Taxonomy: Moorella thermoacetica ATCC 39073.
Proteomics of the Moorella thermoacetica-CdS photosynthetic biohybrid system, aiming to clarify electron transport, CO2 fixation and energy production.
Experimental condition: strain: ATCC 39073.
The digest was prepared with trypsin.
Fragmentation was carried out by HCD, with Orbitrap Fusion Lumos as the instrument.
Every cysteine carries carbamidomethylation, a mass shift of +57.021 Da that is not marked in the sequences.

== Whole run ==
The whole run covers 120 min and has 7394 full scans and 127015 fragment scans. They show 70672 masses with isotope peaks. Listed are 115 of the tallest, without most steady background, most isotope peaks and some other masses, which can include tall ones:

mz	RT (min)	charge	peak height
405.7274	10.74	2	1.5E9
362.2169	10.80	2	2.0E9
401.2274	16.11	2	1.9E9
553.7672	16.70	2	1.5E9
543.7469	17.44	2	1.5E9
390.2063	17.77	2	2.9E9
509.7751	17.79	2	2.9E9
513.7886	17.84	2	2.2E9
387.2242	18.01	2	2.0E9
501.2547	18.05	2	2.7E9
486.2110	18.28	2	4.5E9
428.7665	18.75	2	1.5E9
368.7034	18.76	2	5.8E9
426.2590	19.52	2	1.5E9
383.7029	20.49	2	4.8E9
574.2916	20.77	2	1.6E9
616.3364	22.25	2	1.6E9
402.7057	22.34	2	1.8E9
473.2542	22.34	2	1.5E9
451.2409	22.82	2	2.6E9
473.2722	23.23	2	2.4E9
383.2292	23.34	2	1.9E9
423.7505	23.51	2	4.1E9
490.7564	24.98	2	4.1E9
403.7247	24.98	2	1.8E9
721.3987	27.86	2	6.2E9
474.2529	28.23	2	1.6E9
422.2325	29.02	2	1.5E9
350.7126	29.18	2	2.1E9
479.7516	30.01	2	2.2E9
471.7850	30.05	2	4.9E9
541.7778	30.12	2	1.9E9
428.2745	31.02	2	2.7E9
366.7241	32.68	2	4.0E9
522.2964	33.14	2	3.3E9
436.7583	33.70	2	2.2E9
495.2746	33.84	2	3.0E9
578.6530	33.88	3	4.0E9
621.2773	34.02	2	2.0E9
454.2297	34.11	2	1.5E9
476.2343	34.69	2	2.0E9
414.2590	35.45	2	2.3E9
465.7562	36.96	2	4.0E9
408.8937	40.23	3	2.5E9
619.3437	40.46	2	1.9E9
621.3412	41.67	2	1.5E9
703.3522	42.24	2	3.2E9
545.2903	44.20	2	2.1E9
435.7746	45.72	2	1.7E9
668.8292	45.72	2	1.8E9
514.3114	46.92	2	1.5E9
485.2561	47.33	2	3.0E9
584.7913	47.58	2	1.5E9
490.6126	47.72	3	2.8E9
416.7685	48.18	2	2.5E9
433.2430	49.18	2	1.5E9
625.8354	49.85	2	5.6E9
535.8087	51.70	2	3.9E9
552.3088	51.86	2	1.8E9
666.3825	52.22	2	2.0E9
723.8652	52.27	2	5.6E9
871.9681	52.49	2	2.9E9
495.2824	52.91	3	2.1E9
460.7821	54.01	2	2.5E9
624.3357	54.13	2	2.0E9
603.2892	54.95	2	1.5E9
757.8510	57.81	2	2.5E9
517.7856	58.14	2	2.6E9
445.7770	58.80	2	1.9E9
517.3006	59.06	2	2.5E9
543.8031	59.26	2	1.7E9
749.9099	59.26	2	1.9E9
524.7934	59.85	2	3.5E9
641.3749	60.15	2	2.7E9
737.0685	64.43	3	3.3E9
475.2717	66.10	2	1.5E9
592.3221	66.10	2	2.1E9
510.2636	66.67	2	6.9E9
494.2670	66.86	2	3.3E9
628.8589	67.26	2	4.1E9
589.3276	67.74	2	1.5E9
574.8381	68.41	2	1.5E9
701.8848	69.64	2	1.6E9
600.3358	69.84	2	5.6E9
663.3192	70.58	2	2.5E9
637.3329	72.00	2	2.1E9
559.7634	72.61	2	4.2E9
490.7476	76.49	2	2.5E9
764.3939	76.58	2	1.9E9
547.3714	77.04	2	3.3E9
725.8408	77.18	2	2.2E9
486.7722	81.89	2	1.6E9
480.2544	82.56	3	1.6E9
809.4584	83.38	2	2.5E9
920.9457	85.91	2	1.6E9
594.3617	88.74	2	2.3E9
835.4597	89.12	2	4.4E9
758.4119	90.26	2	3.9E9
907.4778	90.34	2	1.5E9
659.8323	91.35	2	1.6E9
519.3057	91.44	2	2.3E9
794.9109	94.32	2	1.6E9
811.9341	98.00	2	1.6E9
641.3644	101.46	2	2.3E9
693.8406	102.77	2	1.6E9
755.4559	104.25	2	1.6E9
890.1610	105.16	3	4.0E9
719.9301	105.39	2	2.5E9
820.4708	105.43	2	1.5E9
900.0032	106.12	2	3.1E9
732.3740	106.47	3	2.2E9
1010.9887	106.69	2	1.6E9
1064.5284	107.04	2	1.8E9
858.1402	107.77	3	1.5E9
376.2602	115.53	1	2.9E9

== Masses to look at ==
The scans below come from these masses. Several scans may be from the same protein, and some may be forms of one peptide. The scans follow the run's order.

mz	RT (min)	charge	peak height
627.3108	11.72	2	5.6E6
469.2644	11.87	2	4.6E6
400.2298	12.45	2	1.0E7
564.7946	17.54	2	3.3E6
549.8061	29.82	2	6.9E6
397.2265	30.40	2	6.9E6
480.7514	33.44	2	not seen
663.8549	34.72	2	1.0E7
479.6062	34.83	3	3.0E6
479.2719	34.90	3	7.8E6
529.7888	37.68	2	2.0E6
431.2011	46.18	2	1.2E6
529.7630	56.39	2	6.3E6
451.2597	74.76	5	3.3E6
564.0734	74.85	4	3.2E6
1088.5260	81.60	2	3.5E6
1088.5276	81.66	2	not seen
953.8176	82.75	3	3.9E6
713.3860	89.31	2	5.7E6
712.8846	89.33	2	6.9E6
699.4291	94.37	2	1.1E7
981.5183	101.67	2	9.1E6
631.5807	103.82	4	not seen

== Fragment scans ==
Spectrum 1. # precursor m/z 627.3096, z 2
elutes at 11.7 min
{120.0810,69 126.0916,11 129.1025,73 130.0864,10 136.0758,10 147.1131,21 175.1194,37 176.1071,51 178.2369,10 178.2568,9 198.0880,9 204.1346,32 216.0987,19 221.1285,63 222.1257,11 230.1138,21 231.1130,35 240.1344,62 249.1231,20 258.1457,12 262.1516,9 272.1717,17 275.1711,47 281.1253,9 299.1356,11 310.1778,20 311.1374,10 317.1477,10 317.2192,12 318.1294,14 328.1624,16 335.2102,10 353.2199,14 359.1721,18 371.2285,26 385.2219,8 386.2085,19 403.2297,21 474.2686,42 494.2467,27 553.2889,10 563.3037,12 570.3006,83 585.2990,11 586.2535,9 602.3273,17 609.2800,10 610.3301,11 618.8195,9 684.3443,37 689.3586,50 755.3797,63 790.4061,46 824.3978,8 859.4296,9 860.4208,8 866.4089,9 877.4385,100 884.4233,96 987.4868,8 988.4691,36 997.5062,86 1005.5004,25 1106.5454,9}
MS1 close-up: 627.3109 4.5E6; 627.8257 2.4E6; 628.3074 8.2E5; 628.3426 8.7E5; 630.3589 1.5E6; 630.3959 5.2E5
Sequence: FTQSTSQAQAGK, probability 99%
Source protein: Cell division protein FtsQ (Moth_0847, Q2RK75)
Peak assignments:
* 877.4385 = y9
* 129.1025 = y1-H2O
* 120.0810 = imm F
* 221.1285 = a2
* 689.3586 = y7
* 275.1711 = y3
* 790.4061 = y8
* 474.2686 = y5
* 988.4691 = y10-NH3
* 231.1130 = b2-H2O
* 204.1346 = y2
* 494.2467 = y10-H2O++
* 1005.5004 = y10
* 403.2297 = y4
* 147.1131 = y1
* 230.1138 = TQ internal
* 249.1231 = b2
* 386.2085 = y4-NH3
* 216.0987 = QS internal
* 359.1721 = b3-H2O
* 602.3273 = y6
* 328.1624 = QAQ internal
* 258.1457 = y3-NH3
* 585.2990 = y6-NH3
* 299.1356 = TQS-H2O internal
* 130.0864 = y1-NH3
* 317.1477 = TQS internal
* 859.4296 = y9-H2O
* 1106.5454 = y11
* 198.0880 = QS-H2O internal
* 987.4868 = y10-H2O
* 385.2219 = y4-H2O

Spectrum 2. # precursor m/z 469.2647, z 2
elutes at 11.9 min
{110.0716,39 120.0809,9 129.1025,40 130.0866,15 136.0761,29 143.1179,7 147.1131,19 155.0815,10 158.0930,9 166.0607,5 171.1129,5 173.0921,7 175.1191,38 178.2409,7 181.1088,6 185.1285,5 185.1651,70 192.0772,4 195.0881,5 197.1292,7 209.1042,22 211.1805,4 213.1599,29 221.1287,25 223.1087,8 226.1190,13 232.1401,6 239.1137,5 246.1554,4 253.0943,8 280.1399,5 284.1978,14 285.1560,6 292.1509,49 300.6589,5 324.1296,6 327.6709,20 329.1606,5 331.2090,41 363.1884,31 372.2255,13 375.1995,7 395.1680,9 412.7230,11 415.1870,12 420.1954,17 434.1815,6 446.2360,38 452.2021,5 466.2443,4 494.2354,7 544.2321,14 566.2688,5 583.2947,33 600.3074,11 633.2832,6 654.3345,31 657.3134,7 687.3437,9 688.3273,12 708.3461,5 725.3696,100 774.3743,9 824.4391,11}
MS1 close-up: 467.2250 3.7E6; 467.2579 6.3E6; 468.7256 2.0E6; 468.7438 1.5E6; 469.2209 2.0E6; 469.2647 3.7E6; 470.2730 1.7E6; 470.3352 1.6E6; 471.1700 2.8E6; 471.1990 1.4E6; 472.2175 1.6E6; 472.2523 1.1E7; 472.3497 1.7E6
Sequence: LVAAHDVGR, probability 99%
Source protein: Purine hydroxylase beta subunit apoprotein (Moth_1225, Q2RJ50)
Peak assignments:
* 725.3696 = y7
* 185.1651 = a2
* 292.1509 = y5++
* 331.2090 = y3
* 110.0716 = imm H
* 175.1191 = y1
* 446.2360 = y4
* 583.2947 = y5
* 654.3345 = y6
* 363.1884 = y7++
* 213.1599 = b2
* 209.1042 = AH internal
* 327.6709 = y6++
* 284.1978 = b3
* 824.4391 = y8
* 412.7230 = y8++
* 395.1680 = AAHD internal
* 158.0930 = y1-NH3
* 253.0943 = HD internal
* 143.1179 = VA-CO internal
* 232.1401 = y2
* 181.1088 = AH-CO internal
* 324.1296 = AHD internal
* 171.1129 = VA internal
* 280.1399 = AAH internal
* 708.3461 = y7-NH3
* 566.2688 = y5-NH3
Likely interfering peptide: YSSPQEAR [z=2] - y2 246.1554, y3 375.1995, y5 600.3074, y6 687.3437, y7 774.3743

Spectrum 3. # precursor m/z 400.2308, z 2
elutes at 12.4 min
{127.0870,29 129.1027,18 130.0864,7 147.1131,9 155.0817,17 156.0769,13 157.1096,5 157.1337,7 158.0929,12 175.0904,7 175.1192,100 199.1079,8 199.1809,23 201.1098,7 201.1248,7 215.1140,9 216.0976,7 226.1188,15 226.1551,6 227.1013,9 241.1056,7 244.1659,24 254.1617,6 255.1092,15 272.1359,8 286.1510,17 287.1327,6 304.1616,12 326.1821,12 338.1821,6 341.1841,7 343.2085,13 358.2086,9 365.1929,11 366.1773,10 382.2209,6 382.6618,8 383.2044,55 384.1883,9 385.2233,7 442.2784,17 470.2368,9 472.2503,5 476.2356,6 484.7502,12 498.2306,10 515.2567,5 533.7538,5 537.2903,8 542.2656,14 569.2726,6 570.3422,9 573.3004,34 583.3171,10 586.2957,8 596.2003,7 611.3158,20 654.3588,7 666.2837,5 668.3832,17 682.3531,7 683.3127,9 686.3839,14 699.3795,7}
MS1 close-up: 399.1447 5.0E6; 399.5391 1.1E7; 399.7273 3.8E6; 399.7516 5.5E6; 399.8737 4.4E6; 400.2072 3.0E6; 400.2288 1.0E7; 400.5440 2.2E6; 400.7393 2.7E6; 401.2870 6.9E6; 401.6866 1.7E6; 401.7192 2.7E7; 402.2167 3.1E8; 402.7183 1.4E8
Sequence: RNSVPAR, probability 50%; alternatively VEQVPAR isolated at M+1, probability 10%; alternatively anything else, probability 40%
More than one sequence is compatible with the scan.
Peak assignments (top candidate):
* 175.1192 = y1
* 442.2784 = y4
* 343.2085 = y3
* 326.1821 = y3-NH3
* 158.0929 = y1-NH3
* 157.1096 = y1-H2O

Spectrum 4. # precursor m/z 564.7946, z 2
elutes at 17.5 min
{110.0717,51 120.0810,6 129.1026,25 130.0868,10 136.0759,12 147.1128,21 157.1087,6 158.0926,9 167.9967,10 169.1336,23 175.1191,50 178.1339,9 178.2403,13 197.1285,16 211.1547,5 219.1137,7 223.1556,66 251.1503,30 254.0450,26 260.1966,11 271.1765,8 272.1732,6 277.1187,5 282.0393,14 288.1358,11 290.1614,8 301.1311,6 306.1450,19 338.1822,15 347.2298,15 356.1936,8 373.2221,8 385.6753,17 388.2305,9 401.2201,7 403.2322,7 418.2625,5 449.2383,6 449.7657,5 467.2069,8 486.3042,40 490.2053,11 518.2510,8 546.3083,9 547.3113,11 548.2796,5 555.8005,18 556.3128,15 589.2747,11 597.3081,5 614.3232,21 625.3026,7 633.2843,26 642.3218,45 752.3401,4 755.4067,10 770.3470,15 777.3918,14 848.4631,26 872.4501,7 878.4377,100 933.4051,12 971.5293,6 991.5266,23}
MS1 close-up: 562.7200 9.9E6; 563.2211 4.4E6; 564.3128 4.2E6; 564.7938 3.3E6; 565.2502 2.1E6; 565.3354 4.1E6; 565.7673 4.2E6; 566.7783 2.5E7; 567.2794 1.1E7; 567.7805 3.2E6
Sequence: HITYPEAAAR, probability 99%
Source protein: Purine hydroxylase beta subunit apoprotein (Moth_1225, Q2RJ50)
Peak assignments:
* 878.4377 = y8
* 223.1556 = a2
* 110.0717 = imm H
* 175.1191 = y1
* 251.1503 = b2
* 991.5266 = y9
* 614.3232 = y6
* 777.3918 = y7
* 136.0759 = imm Y
* 388.2305 = y4
* 158.0926 = y1-NH3
* 157.1087 = y1-H2O
Likely interfering peptide: RVAEADLPTR [z=2] - y3 373.2221, y4 486.3042, b6 642.3218, b7 755.4067, y8 872.4501

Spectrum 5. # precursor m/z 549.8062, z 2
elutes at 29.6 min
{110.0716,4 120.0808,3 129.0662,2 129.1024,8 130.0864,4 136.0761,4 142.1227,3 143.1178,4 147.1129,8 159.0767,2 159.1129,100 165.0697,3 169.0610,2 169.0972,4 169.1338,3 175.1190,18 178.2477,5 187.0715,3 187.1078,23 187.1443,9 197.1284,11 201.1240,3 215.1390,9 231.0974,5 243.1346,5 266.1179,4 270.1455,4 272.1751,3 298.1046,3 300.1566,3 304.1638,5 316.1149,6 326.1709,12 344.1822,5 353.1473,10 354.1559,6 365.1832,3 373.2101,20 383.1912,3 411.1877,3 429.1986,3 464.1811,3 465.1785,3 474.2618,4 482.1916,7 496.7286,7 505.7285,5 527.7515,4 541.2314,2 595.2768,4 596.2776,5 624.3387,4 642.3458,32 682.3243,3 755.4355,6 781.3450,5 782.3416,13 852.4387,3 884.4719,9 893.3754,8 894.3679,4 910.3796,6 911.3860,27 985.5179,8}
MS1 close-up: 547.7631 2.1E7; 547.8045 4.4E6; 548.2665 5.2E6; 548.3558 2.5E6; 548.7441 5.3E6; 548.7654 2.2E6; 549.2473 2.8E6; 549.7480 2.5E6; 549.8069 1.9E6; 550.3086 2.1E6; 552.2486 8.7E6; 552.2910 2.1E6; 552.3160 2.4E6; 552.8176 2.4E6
Sequence: ITELPATPEK, probability 99%
Source protein: Purine hydroxylase beta subunit apoprotein (Moth_1225, Q2RJ50)
Peak assignments:
* 642.3458 = y6
* 373.2101 = y3
* 326.1709 = b3-H2O
* 197.1284 = b2-H2O
* 187.1443 = a2
* 884.4719 = y8
* 215.1390 = b2
* 129.1024 = y1-H2O
* 985.5179 = y9
* 147.1129 = y1
* 755.4355 = y7
* 344.1822 = b3
* 270.1455 = PAT internal
* 130.0864 = y1-NH3
* 624.3387 = y6-H2O

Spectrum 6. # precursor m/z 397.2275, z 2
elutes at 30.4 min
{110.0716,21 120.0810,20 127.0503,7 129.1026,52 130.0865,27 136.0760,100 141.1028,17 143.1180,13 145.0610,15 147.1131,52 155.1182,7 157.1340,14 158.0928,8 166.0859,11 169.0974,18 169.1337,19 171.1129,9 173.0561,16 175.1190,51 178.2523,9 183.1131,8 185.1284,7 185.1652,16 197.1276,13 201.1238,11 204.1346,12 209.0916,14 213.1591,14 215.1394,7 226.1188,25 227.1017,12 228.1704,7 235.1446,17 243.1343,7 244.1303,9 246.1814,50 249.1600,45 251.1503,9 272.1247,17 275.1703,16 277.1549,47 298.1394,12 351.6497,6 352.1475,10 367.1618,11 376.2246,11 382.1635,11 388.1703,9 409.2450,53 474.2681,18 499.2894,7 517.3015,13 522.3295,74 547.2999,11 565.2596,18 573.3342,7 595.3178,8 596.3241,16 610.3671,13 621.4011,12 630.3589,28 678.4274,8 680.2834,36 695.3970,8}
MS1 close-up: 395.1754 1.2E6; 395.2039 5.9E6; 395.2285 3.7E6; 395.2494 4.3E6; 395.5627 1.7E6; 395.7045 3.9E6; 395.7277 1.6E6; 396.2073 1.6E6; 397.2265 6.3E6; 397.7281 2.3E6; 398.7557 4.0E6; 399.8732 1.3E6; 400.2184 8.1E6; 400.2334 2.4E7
Sequence: DGVIYVK, probability 99%
Source protein: Purine hydroxylase beta subunit apoprotein (Moth_1225, Q2RJ50)
Peak assignments:
* 136.0760 = imm Y
* 522.3295 = y4
* 409.2450 = y3
* 129.1026 = y1-H2O
* 147.1131 = y1
* 246.1814 = y2
* 130.0865 = y1-NH3
* 272.1247 = b3
* 173.0561 = b2
* 145.0610 = a2
* 621.4011 = y5
* 376.2246 = VIY internal
* 244.1303 = a3
* 228.1704 = y2-H2O

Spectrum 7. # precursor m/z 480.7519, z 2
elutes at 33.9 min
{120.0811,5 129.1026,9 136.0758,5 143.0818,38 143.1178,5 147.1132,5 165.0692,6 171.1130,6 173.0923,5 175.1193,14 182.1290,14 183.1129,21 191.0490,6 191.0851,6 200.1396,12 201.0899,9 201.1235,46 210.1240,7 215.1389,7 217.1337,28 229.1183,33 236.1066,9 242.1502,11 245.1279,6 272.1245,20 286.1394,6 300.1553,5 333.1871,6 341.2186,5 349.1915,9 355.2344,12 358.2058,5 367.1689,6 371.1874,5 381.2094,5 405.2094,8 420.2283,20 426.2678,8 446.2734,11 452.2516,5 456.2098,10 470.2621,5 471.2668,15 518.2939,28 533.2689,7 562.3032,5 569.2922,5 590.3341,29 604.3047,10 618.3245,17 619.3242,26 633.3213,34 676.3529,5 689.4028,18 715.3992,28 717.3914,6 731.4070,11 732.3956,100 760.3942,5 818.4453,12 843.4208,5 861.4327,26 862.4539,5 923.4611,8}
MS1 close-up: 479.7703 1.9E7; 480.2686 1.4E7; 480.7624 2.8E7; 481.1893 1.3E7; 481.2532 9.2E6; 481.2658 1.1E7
Sequence: VEVDLTER, probability 99%
Source protein: Beta-barrel protein YwiB (Moth_2411, Q2RFU6)
Peak assignments:
* 732.3956 = y6
* 201.1235 = a2
* 633.3213 = y5
* 229.1183 = b2
* 518.2939 = y4
* 861.4327 = y7
* 175.1193 = y1
* 405.2094 = y3
* 843.4208 = y7-H2O
Likely interfering peptide: QVLGDIASR [z=2] - y3 333.1871, b3 341.2186, y4 446.2734, y6 618.3245, y7 731.4070

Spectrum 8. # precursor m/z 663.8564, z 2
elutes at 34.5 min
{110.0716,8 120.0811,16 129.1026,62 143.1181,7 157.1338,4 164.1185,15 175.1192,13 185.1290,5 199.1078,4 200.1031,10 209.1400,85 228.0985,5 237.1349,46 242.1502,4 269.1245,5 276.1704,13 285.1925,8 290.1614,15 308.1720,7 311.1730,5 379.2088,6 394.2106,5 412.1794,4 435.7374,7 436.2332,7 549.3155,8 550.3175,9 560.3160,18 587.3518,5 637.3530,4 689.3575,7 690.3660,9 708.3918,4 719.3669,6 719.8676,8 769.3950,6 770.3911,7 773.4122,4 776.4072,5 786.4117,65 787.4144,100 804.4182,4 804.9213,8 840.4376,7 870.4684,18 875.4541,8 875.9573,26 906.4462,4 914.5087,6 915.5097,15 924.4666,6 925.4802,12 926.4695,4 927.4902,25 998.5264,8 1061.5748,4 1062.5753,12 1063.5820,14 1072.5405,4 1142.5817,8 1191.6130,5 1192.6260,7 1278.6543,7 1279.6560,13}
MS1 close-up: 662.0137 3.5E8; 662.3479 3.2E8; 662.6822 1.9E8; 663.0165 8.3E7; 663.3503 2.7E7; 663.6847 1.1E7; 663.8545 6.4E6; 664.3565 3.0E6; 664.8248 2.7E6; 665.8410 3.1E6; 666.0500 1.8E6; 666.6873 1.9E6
Sequence: LAGSAGPGEAEVIR, probability 90%
Source protein: Metallophosphoesterase (Moth_0479, Q2RL80)
Peak assignments:
* 927.4902 = y9
* 870.4684 = y8
* 175.1192 = y1
* 998.5264 = y10
* 1142.5817 = y12
* 435.7374 = y8++
* 311.1730 = b4-H2O
* 185.1290 = b2
* 587.3518 = y5
* 773.4122 = y7
* 157.1338 = a2
* 242.1502 = b3

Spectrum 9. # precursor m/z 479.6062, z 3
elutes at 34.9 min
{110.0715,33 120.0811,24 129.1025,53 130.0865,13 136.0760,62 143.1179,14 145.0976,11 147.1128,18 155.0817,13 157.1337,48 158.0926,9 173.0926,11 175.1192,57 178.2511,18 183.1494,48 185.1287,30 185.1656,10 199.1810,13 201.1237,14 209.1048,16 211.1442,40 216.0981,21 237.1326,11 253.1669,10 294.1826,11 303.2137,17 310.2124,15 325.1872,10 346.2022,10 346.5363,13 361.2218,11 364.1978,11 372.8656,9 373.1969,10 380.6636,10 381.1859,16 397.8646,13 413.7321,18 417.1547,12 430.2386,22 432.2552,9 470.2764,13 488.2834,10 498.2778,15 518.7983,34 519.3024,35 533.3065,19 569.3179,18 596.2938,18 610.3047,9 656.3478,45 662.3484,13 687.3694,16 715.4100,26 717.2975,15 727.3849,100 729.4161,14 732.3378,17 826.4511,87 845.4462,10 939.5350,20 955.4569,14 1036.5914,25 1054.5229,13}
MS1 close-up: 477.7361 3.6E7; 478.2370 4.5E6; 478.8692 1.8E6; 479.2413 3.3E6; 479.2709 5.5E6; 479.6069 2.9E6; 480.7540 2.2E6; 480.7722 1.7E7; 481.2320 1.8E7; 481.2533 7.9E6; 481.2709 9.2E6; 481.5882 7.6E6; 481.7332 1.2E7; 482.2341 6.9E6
Sequence: LATNPLVASAHVSR isolated at M+1, probability 98%
Source protein: Cell division protein FtsQ (Moth_0847, Q2RK75)
Peak assignments:
* 727.3849 = y7
* 826.4511 = y8
* 175.1192 = y1
* 183.1494 = PL-CO internal
* 157.1337 = a2
* 656.3478 = y6
* 211.1442 = PL internal
* 519.3024 = y10++ M+1
* 518.7983 = y10++
* 110.0715 = imm H
* 185.1287 = b2
* 1036.5914 = y10
* 216.0981 = TN internal
* 939.5350 = y9
* 569.3179 = y5
* 413.7321 = y8++
* 209.1048 = AH internal
* 498.2778 = y4
* 310.2124 = PLV internal
* 155.0817 = AT-H2O internal
* 470.2764 = y9++
* 173.0926 = AT internal
* 364.1978 = y7++
* 237.1326 = HV internal
* 361.2218 = y3
* 145.0976 = AT-CO internal
* 325.1872 = NPL internal
* 158.0926 = y1-NH3

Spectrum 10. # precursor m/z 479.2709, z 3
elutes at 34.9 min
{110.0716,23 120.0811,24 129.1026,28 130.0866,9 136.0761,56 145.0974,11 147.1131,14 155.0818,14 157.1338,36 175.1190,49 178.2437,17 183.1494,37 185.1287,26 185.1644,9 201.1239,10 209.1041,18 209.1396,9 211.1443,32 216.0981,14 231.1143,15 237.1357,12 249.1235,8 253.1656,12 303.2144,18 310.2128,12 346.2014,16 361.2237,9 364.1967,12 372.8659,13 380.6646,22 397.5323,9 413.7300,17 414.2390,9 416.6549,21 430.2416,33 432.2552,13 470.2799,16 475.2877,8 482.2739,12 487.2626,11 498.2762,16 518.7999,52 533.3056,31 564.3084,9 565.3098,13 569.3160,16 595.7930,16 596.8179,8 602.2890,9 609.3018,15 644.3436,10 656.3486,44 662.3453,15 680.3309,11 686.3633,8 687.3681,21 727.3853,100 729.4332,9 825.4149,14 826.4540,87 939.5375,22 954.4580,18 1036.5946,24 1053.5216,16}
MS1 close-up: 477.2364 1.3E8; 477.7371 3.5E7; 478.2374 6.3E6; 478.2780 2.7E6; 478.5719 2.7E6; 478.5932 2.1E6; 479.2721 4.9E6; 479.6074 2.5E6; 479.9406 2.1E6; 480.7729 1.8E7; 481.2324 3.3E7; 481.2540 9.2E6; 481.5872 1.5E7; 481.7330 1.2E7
Sequence: LATNPLVASAHVSR, probability 99%
Source protein: Cell division protein FtsQ (Moth_0847, Q2RK75)
Peak assignments:
* 727.3853 = y7
* 826.4540 = y8
* 518.7999 = y10++
* 175.1190 = y1
* 656.3486 = y6
* 183.1494 = PL-CO internal
* 157.1338 = a2
* 211.1443 = PL internal
* 185.1287 = b2
* 1036.5946 = y10
* 110.0716 = imm H
* 939.5375 = y9
* 209.1041 = AH internal
* 413.7300 = y8++
* 569.3160 = y5
* 498.2762 = y4
* 216.0981 = TN internal
* 310.2128 = PLV internal
* 364.1967 = y7++
* 237.1357 = HV internal
* 361.2237 = y3
* 209.1396 = HV-CO internal

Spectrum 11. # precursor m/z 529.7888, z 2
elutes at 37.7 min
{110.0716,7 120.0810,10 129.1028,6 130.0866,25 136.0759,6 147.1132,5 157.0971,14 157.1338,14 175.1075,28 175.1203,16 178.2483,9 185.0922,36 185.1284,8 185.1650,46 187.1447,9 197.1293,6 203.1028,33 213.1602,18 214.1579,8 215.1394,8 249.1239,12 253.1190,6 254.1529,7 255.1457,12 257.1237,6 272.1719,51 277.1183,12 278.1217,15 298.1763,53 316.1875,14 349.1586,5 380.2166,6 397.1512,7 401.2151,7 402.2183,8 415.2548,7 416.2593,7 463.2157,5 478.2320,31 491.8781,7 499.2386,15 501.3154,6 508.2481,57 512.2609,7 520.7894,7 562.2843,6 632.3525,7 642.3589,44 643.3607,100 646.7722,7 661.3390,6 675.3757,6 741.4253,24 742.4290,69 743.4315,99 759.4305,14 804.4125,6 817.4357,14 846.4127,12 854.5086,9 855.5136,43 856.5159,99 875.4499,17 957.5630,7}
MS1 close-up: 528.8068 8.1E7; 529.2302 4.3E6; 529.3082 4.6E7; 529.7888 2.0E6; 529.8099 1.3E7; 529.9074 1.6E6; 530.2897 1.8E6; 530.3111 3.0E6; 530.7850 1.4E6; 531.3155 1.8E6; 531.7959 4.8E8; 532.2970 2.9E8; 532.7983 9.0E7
Sequence: no peptide assigned

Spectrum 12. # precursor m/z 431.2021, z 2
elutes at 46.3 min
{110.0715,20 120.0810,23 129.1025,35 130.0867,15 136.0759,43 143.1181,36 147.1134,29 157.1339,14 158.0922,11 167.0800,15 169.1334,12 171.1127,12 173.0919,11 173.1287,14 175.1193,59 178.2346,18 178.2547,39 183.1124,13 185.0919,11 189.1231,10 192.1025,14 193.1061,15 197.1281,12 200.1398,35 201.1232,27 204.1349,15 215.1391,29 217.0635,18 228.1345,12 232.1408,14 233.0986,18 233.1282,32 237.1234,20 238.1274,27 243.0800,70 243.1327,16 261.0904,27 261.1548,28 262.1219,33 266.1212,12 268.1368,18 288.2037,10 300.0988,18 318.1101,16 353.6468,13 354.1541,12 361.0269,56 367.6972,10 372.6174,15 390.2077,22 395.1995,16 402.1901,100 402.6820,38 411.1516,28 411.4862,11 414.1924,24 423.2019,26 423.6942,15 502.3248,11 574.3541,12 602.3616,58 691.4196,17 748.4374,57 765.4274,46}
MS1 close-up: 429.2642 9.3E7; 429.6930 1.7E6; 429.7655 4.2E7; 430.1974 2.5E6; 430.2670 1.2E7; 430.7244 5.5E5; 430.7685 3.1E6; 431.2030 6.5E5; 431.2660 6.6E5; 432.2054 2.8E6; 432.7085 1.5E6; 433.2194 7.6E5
Sequence: unknown

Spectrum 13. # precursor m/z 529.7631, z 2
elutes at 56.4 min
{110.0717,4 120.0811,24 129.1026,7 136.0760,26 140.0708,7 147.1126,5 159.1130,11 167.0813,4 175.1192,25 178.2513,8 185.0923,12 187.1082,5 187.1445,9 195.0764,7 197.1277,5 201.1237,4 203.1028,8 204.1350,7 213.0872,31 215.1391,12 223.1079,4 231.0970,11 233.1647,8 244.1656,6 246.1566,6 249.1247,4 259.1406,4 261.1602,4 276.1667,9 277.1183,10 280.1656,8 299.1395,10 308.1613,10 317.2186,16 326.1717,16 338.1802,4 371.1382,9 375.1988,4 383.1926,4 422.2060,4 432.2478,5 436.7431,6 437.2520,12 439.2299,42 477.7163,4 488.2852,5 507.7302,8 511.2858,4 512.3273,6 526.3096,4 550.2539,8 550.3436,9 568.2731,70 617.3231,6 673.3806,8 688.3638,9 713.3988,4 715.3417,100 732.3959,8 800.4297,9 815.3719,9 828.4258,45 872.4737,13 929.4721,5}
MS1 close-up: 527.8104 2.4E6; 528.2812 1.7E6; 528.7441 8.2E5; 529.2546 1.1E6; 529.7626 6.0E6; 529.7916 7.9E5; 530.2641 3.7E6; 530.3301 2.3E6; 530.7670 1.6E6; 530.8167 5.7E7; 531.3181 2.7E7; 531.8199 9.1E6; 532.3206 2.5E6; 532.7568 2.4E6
Sequence: ETLFEYTR, probability 99%
Source protein: Purine hydroxylase beta subunit apoprotein (Moth_1225, Q2RJ50)
Peak assignments:
* 715.3417 = y5
* 568.2731 = y4
* 828.4258 = y6
* 439.2299 = y3
* 213.0872 = b2-H2O
* 136.0760 = imm Y
* 175.1192 = y1
* 120.0811 = imm F
* 326.1717 = b3-H2O
* 215.1391 = TL internal
* 231.0970 = b2
* 277.1183 = FE internal
* 187.1445 = TL-CO internal
* 276.1667 = y2
* 203.1028 = a2
* 233.1647 = LF-CO internal
* 929.4721 = y7
* 197.1277 = TL-H2O internal
* 249.1247 = FE-CO internal
* 261.1602 = LF internal
* 259.1406 = y2-NH3
* 422.2060 = y3-NH3

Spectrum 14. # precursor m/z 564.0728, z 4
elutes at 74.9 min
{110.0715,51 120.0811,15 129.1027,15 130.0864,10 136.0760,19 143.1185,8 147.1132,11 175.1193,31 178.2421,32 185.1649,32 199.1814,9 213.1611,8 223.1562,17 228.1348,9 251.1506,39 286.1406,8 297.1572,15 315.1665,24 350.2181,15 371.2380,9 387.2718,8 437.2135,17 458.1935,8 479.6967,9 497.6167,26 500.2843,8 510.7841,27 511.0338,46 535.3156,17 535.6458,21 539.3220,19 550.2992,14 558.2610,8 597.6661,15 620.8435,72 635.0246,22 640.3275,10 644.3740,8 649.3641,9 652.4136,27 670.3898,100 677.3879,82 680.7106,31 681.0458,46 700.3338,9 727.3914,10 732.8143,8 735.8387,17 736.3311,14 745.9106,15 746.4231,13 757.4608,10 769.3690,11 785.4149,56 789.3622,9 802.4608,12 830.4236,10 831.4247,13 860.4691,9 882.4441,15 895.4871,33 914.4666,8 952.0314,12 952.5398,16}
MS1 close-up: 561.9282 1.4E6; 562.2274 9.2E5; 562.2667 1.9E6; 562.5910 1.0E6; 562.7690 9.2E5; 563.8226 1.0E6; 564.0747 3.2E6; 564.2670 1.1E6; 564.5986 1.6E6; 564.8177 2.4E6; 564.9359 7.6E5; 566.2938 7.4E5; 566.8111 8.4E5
Sequence: VLHLADLHLGYRPDLPAPVR isolated at M+1, probability 99%
Source protein: Metallophosphoesterase (Moth_0479, Q2RL80)
Peak assignments:
* 677.3879 = y12++
* 620.8435 = y11++
* 110.0715 = imm H
* 511.0338 = y18++++ M+1
* 681.0458 = y18+++ M+1
* 251.1506 = LH internal
* 895.4871 = y16++
* 185.1649 = a2
* 175.1193 = y1
* 680.7106 = y18+++
* 510.7841 = y18++++
* 652.4136 = y6
* 497.6167 = y13+++
* 635.0246 = y17+++
* 539.3220 = y5
* 136.0760 = imm Y
* 223.1562 = LH-CO internal
* 437.2135 = HLAD internal
* 535.3156 = b10++
* 952.5398 = y17++ M+1
* 745.9106 = y13++
* 350.2181 = b3
* 952.0314 = y17++
* 802.4608 = y14++
* 371.2380 = y3
* 649.3641 = b6
* 213.1611 = b2

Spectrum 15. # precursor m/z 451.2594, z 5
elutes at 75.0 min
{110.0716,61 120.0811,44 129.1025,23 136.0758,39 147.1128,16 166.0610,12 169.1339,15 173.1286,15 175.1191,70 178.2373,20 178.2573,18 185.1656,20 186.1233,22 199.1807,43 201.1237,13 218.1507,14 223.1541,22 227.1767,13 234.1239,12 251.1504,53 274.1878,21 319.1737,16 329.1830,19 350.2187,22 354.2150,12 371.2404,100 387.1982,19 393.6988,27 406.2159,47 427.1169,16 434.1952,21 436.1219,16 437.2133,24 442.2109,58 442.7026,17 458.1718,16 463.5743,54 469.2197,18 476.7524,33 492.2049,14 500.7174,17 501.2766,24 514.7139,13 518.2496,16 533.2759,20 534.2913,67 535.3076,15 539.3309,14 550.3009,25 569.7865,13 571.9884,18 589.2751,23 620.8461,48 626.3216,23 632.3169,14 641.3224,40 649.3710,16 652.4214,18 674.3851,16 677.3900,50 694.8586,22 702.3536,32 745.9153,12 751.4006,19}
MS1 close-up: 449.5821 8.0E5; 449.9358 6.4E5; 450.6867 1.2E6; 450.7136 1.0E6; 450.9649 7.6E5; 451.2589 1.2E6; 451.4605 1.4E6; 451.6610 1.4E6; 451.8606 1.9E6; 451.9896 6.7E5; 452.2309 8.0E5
Sequence: VLHLADLHLGYRPDLPAPVR, probability 99%
Source protein: Metallophosphoesterase (Moth_0479, Q2RL80)
Peak assignments:
* 371.2404 = y3
* 175.1191 = y1
* 534.2913 = b14+++
* 110.0716 = imm H
* 677.3900 = y12++
* 620.8461 = y11++
* 136.0758 = imm Y
* 437.2133 = HLAD internal
* 350.2187 = b3
* 223.1541 = b4-H2O++
* 186.1233 = y3++
* 274.1878 = y2
* 185.1656 = a2
* 571.9884 = b15+++
* 652.4214 = y6
* 649.3710 = b6
* 535.3076 = b10++
* 539.3309 = y5
* 354.2150 = y3-NH3
* 745.9153 = y13++

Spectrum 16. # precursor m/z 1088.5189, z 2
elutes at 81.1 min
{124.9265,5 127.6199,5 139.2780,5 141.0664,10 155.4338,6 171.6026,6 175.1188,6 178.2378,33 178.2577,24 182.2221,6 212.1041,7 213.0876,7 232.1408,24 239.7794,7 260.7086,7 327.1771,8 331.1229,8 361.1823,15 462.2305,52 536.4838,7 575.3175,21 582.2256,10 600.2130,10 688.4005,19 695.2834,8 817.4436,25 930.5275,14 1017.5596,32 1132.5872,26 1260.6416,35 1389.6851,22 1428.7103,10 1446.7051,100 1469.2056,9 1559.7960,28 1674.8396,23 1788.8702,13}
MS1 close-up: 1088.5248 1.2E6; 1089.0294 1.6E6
Sequence: GTQTNDLGEQDSIELITEGR, probability 99%
Source protein: Beta-barrel protein YwiB (Moth_2411, Q2RFU6)
Peak assignments:
* 1446.7051 = y13
* 462.2305 = y4
* 1260.6416 = y11
* 1017.5596 = y9
* 1559.7960 = y14
* 1132.5872 = y10
* 817.4436 = y7
* 232.1408 = y2
* 1674.8396 = y15
* 1389.6851 = y12
* 575.3175 = y5
* 688.4005 = y6
* 361.1823 = y3
* 930.5275 = y8
* 1788.8702 = y16
* 1428.7103 = y13-H2O
* 141.0664 = b2-H2O
* 331.1229 = TND internal
* 175.1188 = y1

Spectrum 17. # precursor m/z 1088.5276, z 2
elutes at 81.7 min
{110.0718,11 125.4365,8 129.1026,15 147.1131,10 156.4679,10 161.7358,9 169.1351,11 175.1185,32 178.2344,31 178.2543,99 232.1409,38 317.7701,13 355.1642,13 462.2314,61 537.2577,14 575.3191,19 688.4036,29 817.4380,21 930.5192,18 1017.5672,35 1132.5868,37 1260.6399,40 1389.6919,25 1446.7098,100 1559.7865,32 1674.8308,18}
Same precursor as scan 16. Recurring here: that scan's y8, y9, y10, y11, y12, y13, y14 and y15.
Sequence: GTQTNDLGEQDSIELITEGR, probability 99%
Source protein: Beta-barrel protein YwiB (Moth_2411, Q2RFU6)
Peak assignments:
* 1446.7098 = y13
* 462.2314 = y4
* 1260.6399 = y11
* 232.1409 = y2
* 1132.5868 = y10
* 1017.5672 = y9
* 1559.7865 = y14
* 175.1185 = y1
* 688.4036 = y6
* 1389.6919 = y12
* 817.4380 = y7
* 575.3191 = y5
* 1674.8308 = y15
* 930.5192 = y8

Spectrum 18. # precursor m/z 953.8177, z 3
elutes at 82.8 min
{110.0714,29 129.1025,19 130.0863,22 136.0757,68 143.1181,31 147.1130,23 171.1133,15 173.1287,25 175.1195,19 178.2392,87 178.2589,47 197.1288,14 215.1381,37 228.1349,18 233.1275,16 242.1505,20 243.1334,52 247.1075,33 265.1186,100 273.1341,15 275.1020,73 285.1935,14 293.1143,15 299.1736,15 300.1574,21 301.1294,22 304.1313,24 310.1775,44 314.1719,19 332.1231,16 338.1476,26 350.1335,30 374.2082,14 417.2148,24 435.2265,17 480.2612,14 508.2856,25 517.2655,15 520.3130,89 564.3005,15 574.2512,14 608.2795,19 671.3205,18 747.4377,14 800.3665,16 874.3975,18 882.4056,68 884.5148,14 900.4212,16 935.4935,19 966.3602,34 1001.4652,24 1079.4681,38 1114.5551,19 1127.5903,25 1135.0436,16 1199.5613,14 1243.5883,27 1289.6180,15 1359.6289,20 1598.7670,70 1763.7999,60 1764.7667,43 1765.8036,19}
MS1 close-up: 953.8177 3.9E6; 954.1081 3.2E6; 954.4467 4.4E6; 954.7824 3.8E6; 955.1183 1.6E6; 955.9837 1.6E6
Sequence: LEAAGIQVITVPGNHDEITYNDAVYR isolated at M+1, probability 90%
Source protein: Metallophosphoesterase (Moth_0479, Q2RL80)
Peak assignments:
* 882.4056 = y15++
* 136.0757 = imm Y
* 1763.7999 = y15
* 243.1334 = b2
* 215.1381 = a2
* 110.0714 = imm H
* 1243.5883 = y10
* 508.2856 = y4
* 1001.4652 = y8
* 242.1505 = AGI internal
* 175.1195 = y1
* 314.1719 = b3
* 1114.5551 = y9
* 900.4212 = y7
* 299.1736 = GIQ internal

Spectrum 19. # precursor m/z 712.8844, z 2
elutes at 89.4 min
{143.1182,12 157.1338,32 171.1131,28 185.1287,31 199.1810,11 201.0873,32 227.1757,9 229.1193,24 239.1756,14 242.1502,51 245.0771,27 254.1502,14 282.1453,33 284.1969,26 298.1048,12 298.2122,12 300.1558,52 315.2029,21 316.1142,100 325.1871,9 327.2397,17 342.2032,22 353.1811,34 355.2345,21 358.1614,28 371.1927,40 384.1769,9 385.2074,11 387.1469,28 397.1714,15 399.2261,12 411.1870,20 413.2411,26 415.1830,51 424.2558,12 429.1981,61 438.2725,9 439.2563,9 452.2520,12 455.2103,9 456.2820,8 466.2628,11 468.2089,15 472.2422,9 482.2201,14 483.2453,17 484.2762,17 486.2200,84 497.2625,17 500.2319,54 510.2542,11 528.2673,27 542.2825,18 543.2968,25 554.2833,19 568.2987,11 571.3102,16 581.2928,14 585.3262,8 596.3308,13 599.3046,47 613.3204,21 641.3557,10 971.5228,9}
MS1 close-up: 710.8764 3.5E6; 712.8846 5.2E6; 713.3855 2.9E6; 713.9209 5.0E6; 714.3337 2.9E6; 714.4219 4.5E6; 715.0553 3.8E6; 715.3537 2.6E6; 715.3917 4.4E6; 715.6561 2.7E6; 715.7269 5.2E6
Sequence: WPGLLVTDPMPAK, probability 90%
Source protein: Metallophosphoesterase (Moth_0479, Q2RL80)
Peak assignments:
* 543.2968 = y5
* 315.2029 = y3
* 571.3102 = y11++
* 971.5228 = y9

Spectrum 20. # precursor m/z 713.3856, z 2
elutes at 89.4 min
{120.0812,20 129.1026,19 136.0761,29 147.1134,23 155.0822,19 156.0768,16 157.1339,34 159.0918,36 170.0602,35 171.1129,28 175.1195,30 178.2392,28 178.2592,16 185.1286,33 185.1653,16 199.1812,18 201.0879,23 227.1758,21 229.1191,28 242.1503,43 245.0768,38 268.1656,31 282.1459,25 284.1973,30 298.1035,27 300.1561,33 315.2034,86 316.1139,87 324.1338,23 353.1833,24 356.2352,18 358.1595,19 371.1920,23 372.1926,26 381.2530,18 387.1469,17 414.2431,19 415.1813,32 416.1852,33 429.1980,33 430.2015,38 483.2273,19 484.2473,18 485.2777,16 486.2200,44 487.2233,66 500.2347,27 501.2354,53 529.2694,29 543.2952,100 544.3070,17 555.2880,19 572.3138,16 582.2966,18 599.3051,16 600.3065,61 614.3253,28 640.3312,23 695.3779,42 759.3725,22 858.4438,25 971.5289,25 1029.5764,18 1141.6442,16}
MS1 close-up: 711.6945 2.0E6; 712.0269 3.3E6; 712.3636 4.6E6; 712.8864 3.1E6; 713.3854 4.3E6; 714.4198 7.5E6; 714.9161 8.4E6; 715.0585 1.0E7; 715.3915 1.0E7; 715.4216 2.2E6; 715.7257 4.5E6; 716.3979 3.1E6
Sequence: WPGLLVTDPMPAK isolated at M+1, probability 99%
Source protein: Metallophosphoesterase (Moth_0479, Q2RL80)
Peak assignments:
* 543.2952 = y5
* 315.2034 = y3
* 159.0918 = imm W
* 971.5289 = y9
* 858.4438 = y8
* 147.1134 = y1
* 759.3725 = y7
* 129.1026 = y1-H2O
* 1141.6442 = y11

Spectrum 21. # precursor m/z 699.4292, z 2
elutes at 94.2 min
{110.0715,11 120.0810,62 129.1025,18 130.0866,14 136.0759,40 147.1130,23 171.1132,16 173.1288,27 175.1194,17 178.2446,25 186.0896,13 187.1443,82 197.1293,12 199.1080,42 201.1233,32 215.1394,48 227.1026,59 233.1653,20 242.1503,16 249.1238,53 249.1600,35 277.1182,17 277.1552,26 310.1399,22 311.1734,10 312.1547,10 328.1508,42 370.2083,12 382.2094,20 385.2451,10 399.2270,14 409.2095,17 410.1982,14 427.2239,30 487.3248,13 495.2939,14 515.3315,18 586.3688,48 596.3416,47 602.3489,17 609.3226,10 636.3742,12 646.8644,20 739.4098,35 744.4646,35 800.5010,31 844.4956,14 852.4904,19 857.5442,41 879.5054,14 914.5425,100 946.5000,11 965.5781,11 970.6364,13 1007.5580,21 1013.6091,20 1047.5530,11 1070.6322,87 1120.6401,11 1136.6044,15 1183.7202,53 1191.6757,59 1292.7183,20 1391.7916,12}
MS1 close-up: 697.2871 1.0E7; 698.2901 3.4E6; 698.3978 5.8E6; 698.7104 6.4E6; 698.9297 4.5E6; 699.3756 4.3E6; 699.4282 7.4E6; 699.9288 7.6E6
Sequence: TILGVNTIAGLVAR, probability 99%
Source protein: Purine hydroxylase beta subunit apoprotein (Moth_1225, Q2RJ50)
Peak assignments:
* 914.5425 = y9
* 1070.6322 = y11
* 187.1443 = a2
* 1183.7202 = y12
* 215.1394 = b2
* 586.3688 = y6
* 800.5010 = y8
* 1013.6091 = y10
* 515.3315 = y5
* 175.1194 = y1
* 242.1503 = IAG internal
* 197.1293 = b2-H2O
* 385.2451 = b4

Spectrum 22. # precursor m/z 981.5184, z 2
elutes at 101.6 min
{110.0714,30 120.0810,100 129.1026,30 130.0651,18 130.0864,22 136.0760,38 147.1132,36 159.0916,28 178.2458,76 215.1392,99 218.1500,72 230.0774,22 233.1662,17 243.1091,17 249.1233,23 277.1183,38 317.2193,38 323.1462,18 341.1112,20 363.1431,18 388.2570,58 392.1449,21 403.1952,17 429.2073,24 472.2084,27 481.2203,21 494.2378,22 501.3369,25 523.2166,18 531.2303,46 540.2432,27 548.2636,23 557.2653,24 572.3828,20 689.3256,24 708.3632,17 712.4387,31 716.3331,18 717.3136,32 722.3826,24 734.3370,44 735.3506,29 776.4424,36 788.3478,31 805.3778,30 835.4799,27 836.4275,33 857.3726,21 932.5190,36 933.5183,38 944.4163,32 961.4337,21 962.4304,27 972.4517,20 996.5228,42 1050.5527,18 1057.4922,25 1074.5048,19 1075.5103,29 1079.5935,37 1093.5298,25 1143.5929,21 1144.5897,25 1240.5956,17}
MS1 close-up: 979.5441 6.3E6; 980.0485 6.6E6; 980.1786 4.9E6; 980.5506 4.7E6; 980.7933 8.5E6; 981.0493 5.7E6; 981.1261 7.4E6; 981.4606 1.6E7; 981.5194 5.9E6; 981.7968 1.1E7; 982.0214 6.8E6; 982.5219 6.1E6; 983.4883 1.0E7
Sequence: ISNNQLEITIQHLENPV, probability 90%
Source protein: Beta-barrel protein YwiB (Moth_2411, Q2RFU6)
Peak assignments:
* 215.1392 = y2
* 836.4275 = y7
* 110.0714 = imm H
* 540.2432 = b5-NH3
* 429.2073 = b4
* 557.2653 = b5
* 1050.5527 = y9
* 708.3632 = y6
Likely interfering peptide: QGHGPAWASSLFEDNAEFGYGM(+15.99)ALAVAK [z=3] - y1 147.1132, y2 218.1500, y3 317.2193, b3 323.1462, y4 388.2570, y5 501.3369, b7 734.3370

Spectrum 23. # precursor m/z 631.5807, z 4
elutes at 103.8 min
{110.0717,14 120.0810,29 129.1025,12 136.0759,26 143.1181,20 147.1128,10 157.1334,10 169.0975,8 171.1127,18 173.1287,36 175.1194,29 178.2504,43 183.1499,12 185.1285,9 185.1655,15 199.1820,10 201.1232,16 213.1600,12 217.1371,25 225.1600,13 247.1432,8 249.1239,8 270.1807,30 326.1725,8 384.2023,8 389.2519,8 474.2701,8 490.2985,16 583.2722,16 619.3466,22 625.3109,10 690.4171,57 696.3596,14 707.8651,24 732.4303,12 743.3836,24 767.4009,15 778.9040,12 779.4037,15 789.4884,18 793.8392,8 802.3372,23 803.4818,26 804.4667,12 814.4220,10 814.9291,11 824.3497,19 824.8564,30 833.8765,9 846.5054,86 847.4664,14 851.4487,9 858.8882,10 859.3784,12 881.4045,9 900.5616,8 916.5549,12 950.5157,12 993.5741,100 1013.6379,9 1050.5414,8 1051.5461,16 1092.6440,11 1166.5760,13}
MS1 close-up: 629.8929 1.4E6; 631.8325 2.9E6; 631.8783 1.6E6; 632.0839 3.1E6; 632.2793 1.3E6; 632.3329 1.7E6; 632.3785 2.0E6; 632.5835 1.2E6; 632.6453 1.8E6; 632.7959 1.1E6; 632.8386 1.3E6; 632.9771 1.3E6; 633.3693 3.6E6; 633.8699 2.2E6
Sequence: SLPLDGEALAAAGYDYIALGHIHR, probability 90%
Source protein: Metallophosphoesterase (Moth_0479, Q2RL80)
Peak assignments:
* 173.1287 = a2
* 270.1807 = a3
* 175.1194 = y1
* 136.0759 = imm Y
* 707.8651 = y12++
* 743.3836 = y13++
* 619.3466 = y5
* 583.2722 = PLDGEA internal
* 201.1232 = b2
* 779.4037 = y14++ M+1
* 110.0717 = imm H
* 778.9040 = y14++
* 732.4303 = y6
* 916.5549 = y8
* 814.9291 = y15++ M+1
* 814.4220 = y15++
* 326.1725 = PLD internal
Likely interfering peptide: GLVFGVSITITR [z=2] - b2 171.1127, y3 389.2519, b5 474.2701, y4 490.2985, y6 690.4171, y7 789.4884, y8 846.5054, y9 993.5741, y10 1092.6440

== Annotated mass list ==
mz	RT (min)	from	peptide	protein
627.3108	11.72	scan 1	FTQSTSQAQAGK	Cell division protein FtsQ (Q2RK75)
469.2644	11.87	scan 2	LVAAHDVGR	Purine hydroxylase beta subunit apoprotein (Q2RJ50)
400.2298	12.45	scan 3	RNSVPAR (only a guess)	-
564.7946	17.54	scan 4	HITYPEAAAR	Purine hydroxylase beta subunit apoprotein (Q2RJ50)
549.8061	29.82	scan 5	ITELPATPEK	Purine hydroxylase beta subunit apoprotein (Q2RJ50)
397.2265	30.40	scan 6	DGVIYVK	Purine hydroxylase beta subunit apoprotein (Q2RJ50)
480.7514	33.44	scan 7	VEVDLTER	Beta-barrel protein YwiB (Q2RFU6)
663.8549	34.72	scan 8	LAGSAGPGEAEVIR	Metallophosphoesterase (Q2RL80)
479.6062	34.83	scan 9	LATNPLVASAHVSR isolated at M+1	Cell division protein FtsQ (Q2RK75)
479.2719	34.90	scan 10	LATNPLVASAHVSR	Cell division protein FtsQ (Q2RK75)
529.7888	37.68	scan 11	unknown	-
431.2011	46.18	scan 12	unknown	-
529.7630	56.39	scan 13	ETLFEYTR	Purine hydroxylase beta subunit apoprotein (Q2RJ50)
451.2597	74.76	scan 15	VLHLADLHLGYRPDLPAPVR	Metallophosphoesterase (Q2RL80)
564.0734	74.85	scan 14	VLHLADLHLGYRPDLPAPVR isolated at M+1	Metallophosphoesterase (Q2RL80)
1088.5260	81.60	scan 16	GTQTNDLGEQDSIELITEGR	Beta-barrel protein YwiB (Q2RFU6)
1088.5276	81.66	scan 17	GTQTNDLGEQDSIELITEGR	Beta-barrel protein YwiB (Q2RFU6)
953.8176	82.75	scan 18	LEAAGIQVITVPGNHDEITYNDAVYR isolated at M+1	Metallophosphoesterase (Q2RL80)
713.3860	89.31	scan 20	WPGLLVTDPMPAK isolated at M+1	Metallophosphoesterase (Q2RL80)
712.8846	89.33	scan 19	WPGLLVTDPMPAK	Metallophosphoesterase (Q2RL80)
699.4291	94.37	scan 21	TILGVNTIAGLVAR	Purine hydroxylase beta subunit apoprotein (Q2RJ50)
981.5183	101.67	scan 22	ISNNQLEITIQHLENPV	Beta-barrel protein YwiB (Q2RFU6)
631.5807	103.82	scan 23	SLPLDGEALAAAGYDYIALGHIHR	Metallophosphoesterase (Q2RL80)

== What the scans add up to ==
- Scans 1, 9 and 10: 2 peptides of Cell division protein FtsQ (Moth_0847, Q2RK75). These scans cover residues 82-95 and 246-257 of its 261 residues.
- Scans 2, 4, 5, 6, 13 and 21: 6 peptides of Purine hydroxylase beta subunit apoprotein (Moth_1225, Q2RJ50). These scans cover residues 108-136, 142-151, 208-216 and 312-321 of its 334 residues.
- Scans 7, 16, 17 and 22: 3 peptides of Beta-barrel protein YwiB (Moth_2411, Q2RFU6). These scans cover residues 11-30, 104-111 and 128-144 of its 144 residues.
- Scans 8, 14, 15, 18, 19, 20 and 23: 5 peptides of Metallophosphoesterase (Moth_0479, Q2RL80). These scans cover residues 4-23, 78-103, 109-121, 178-201 and 346-359 of its 374 residues.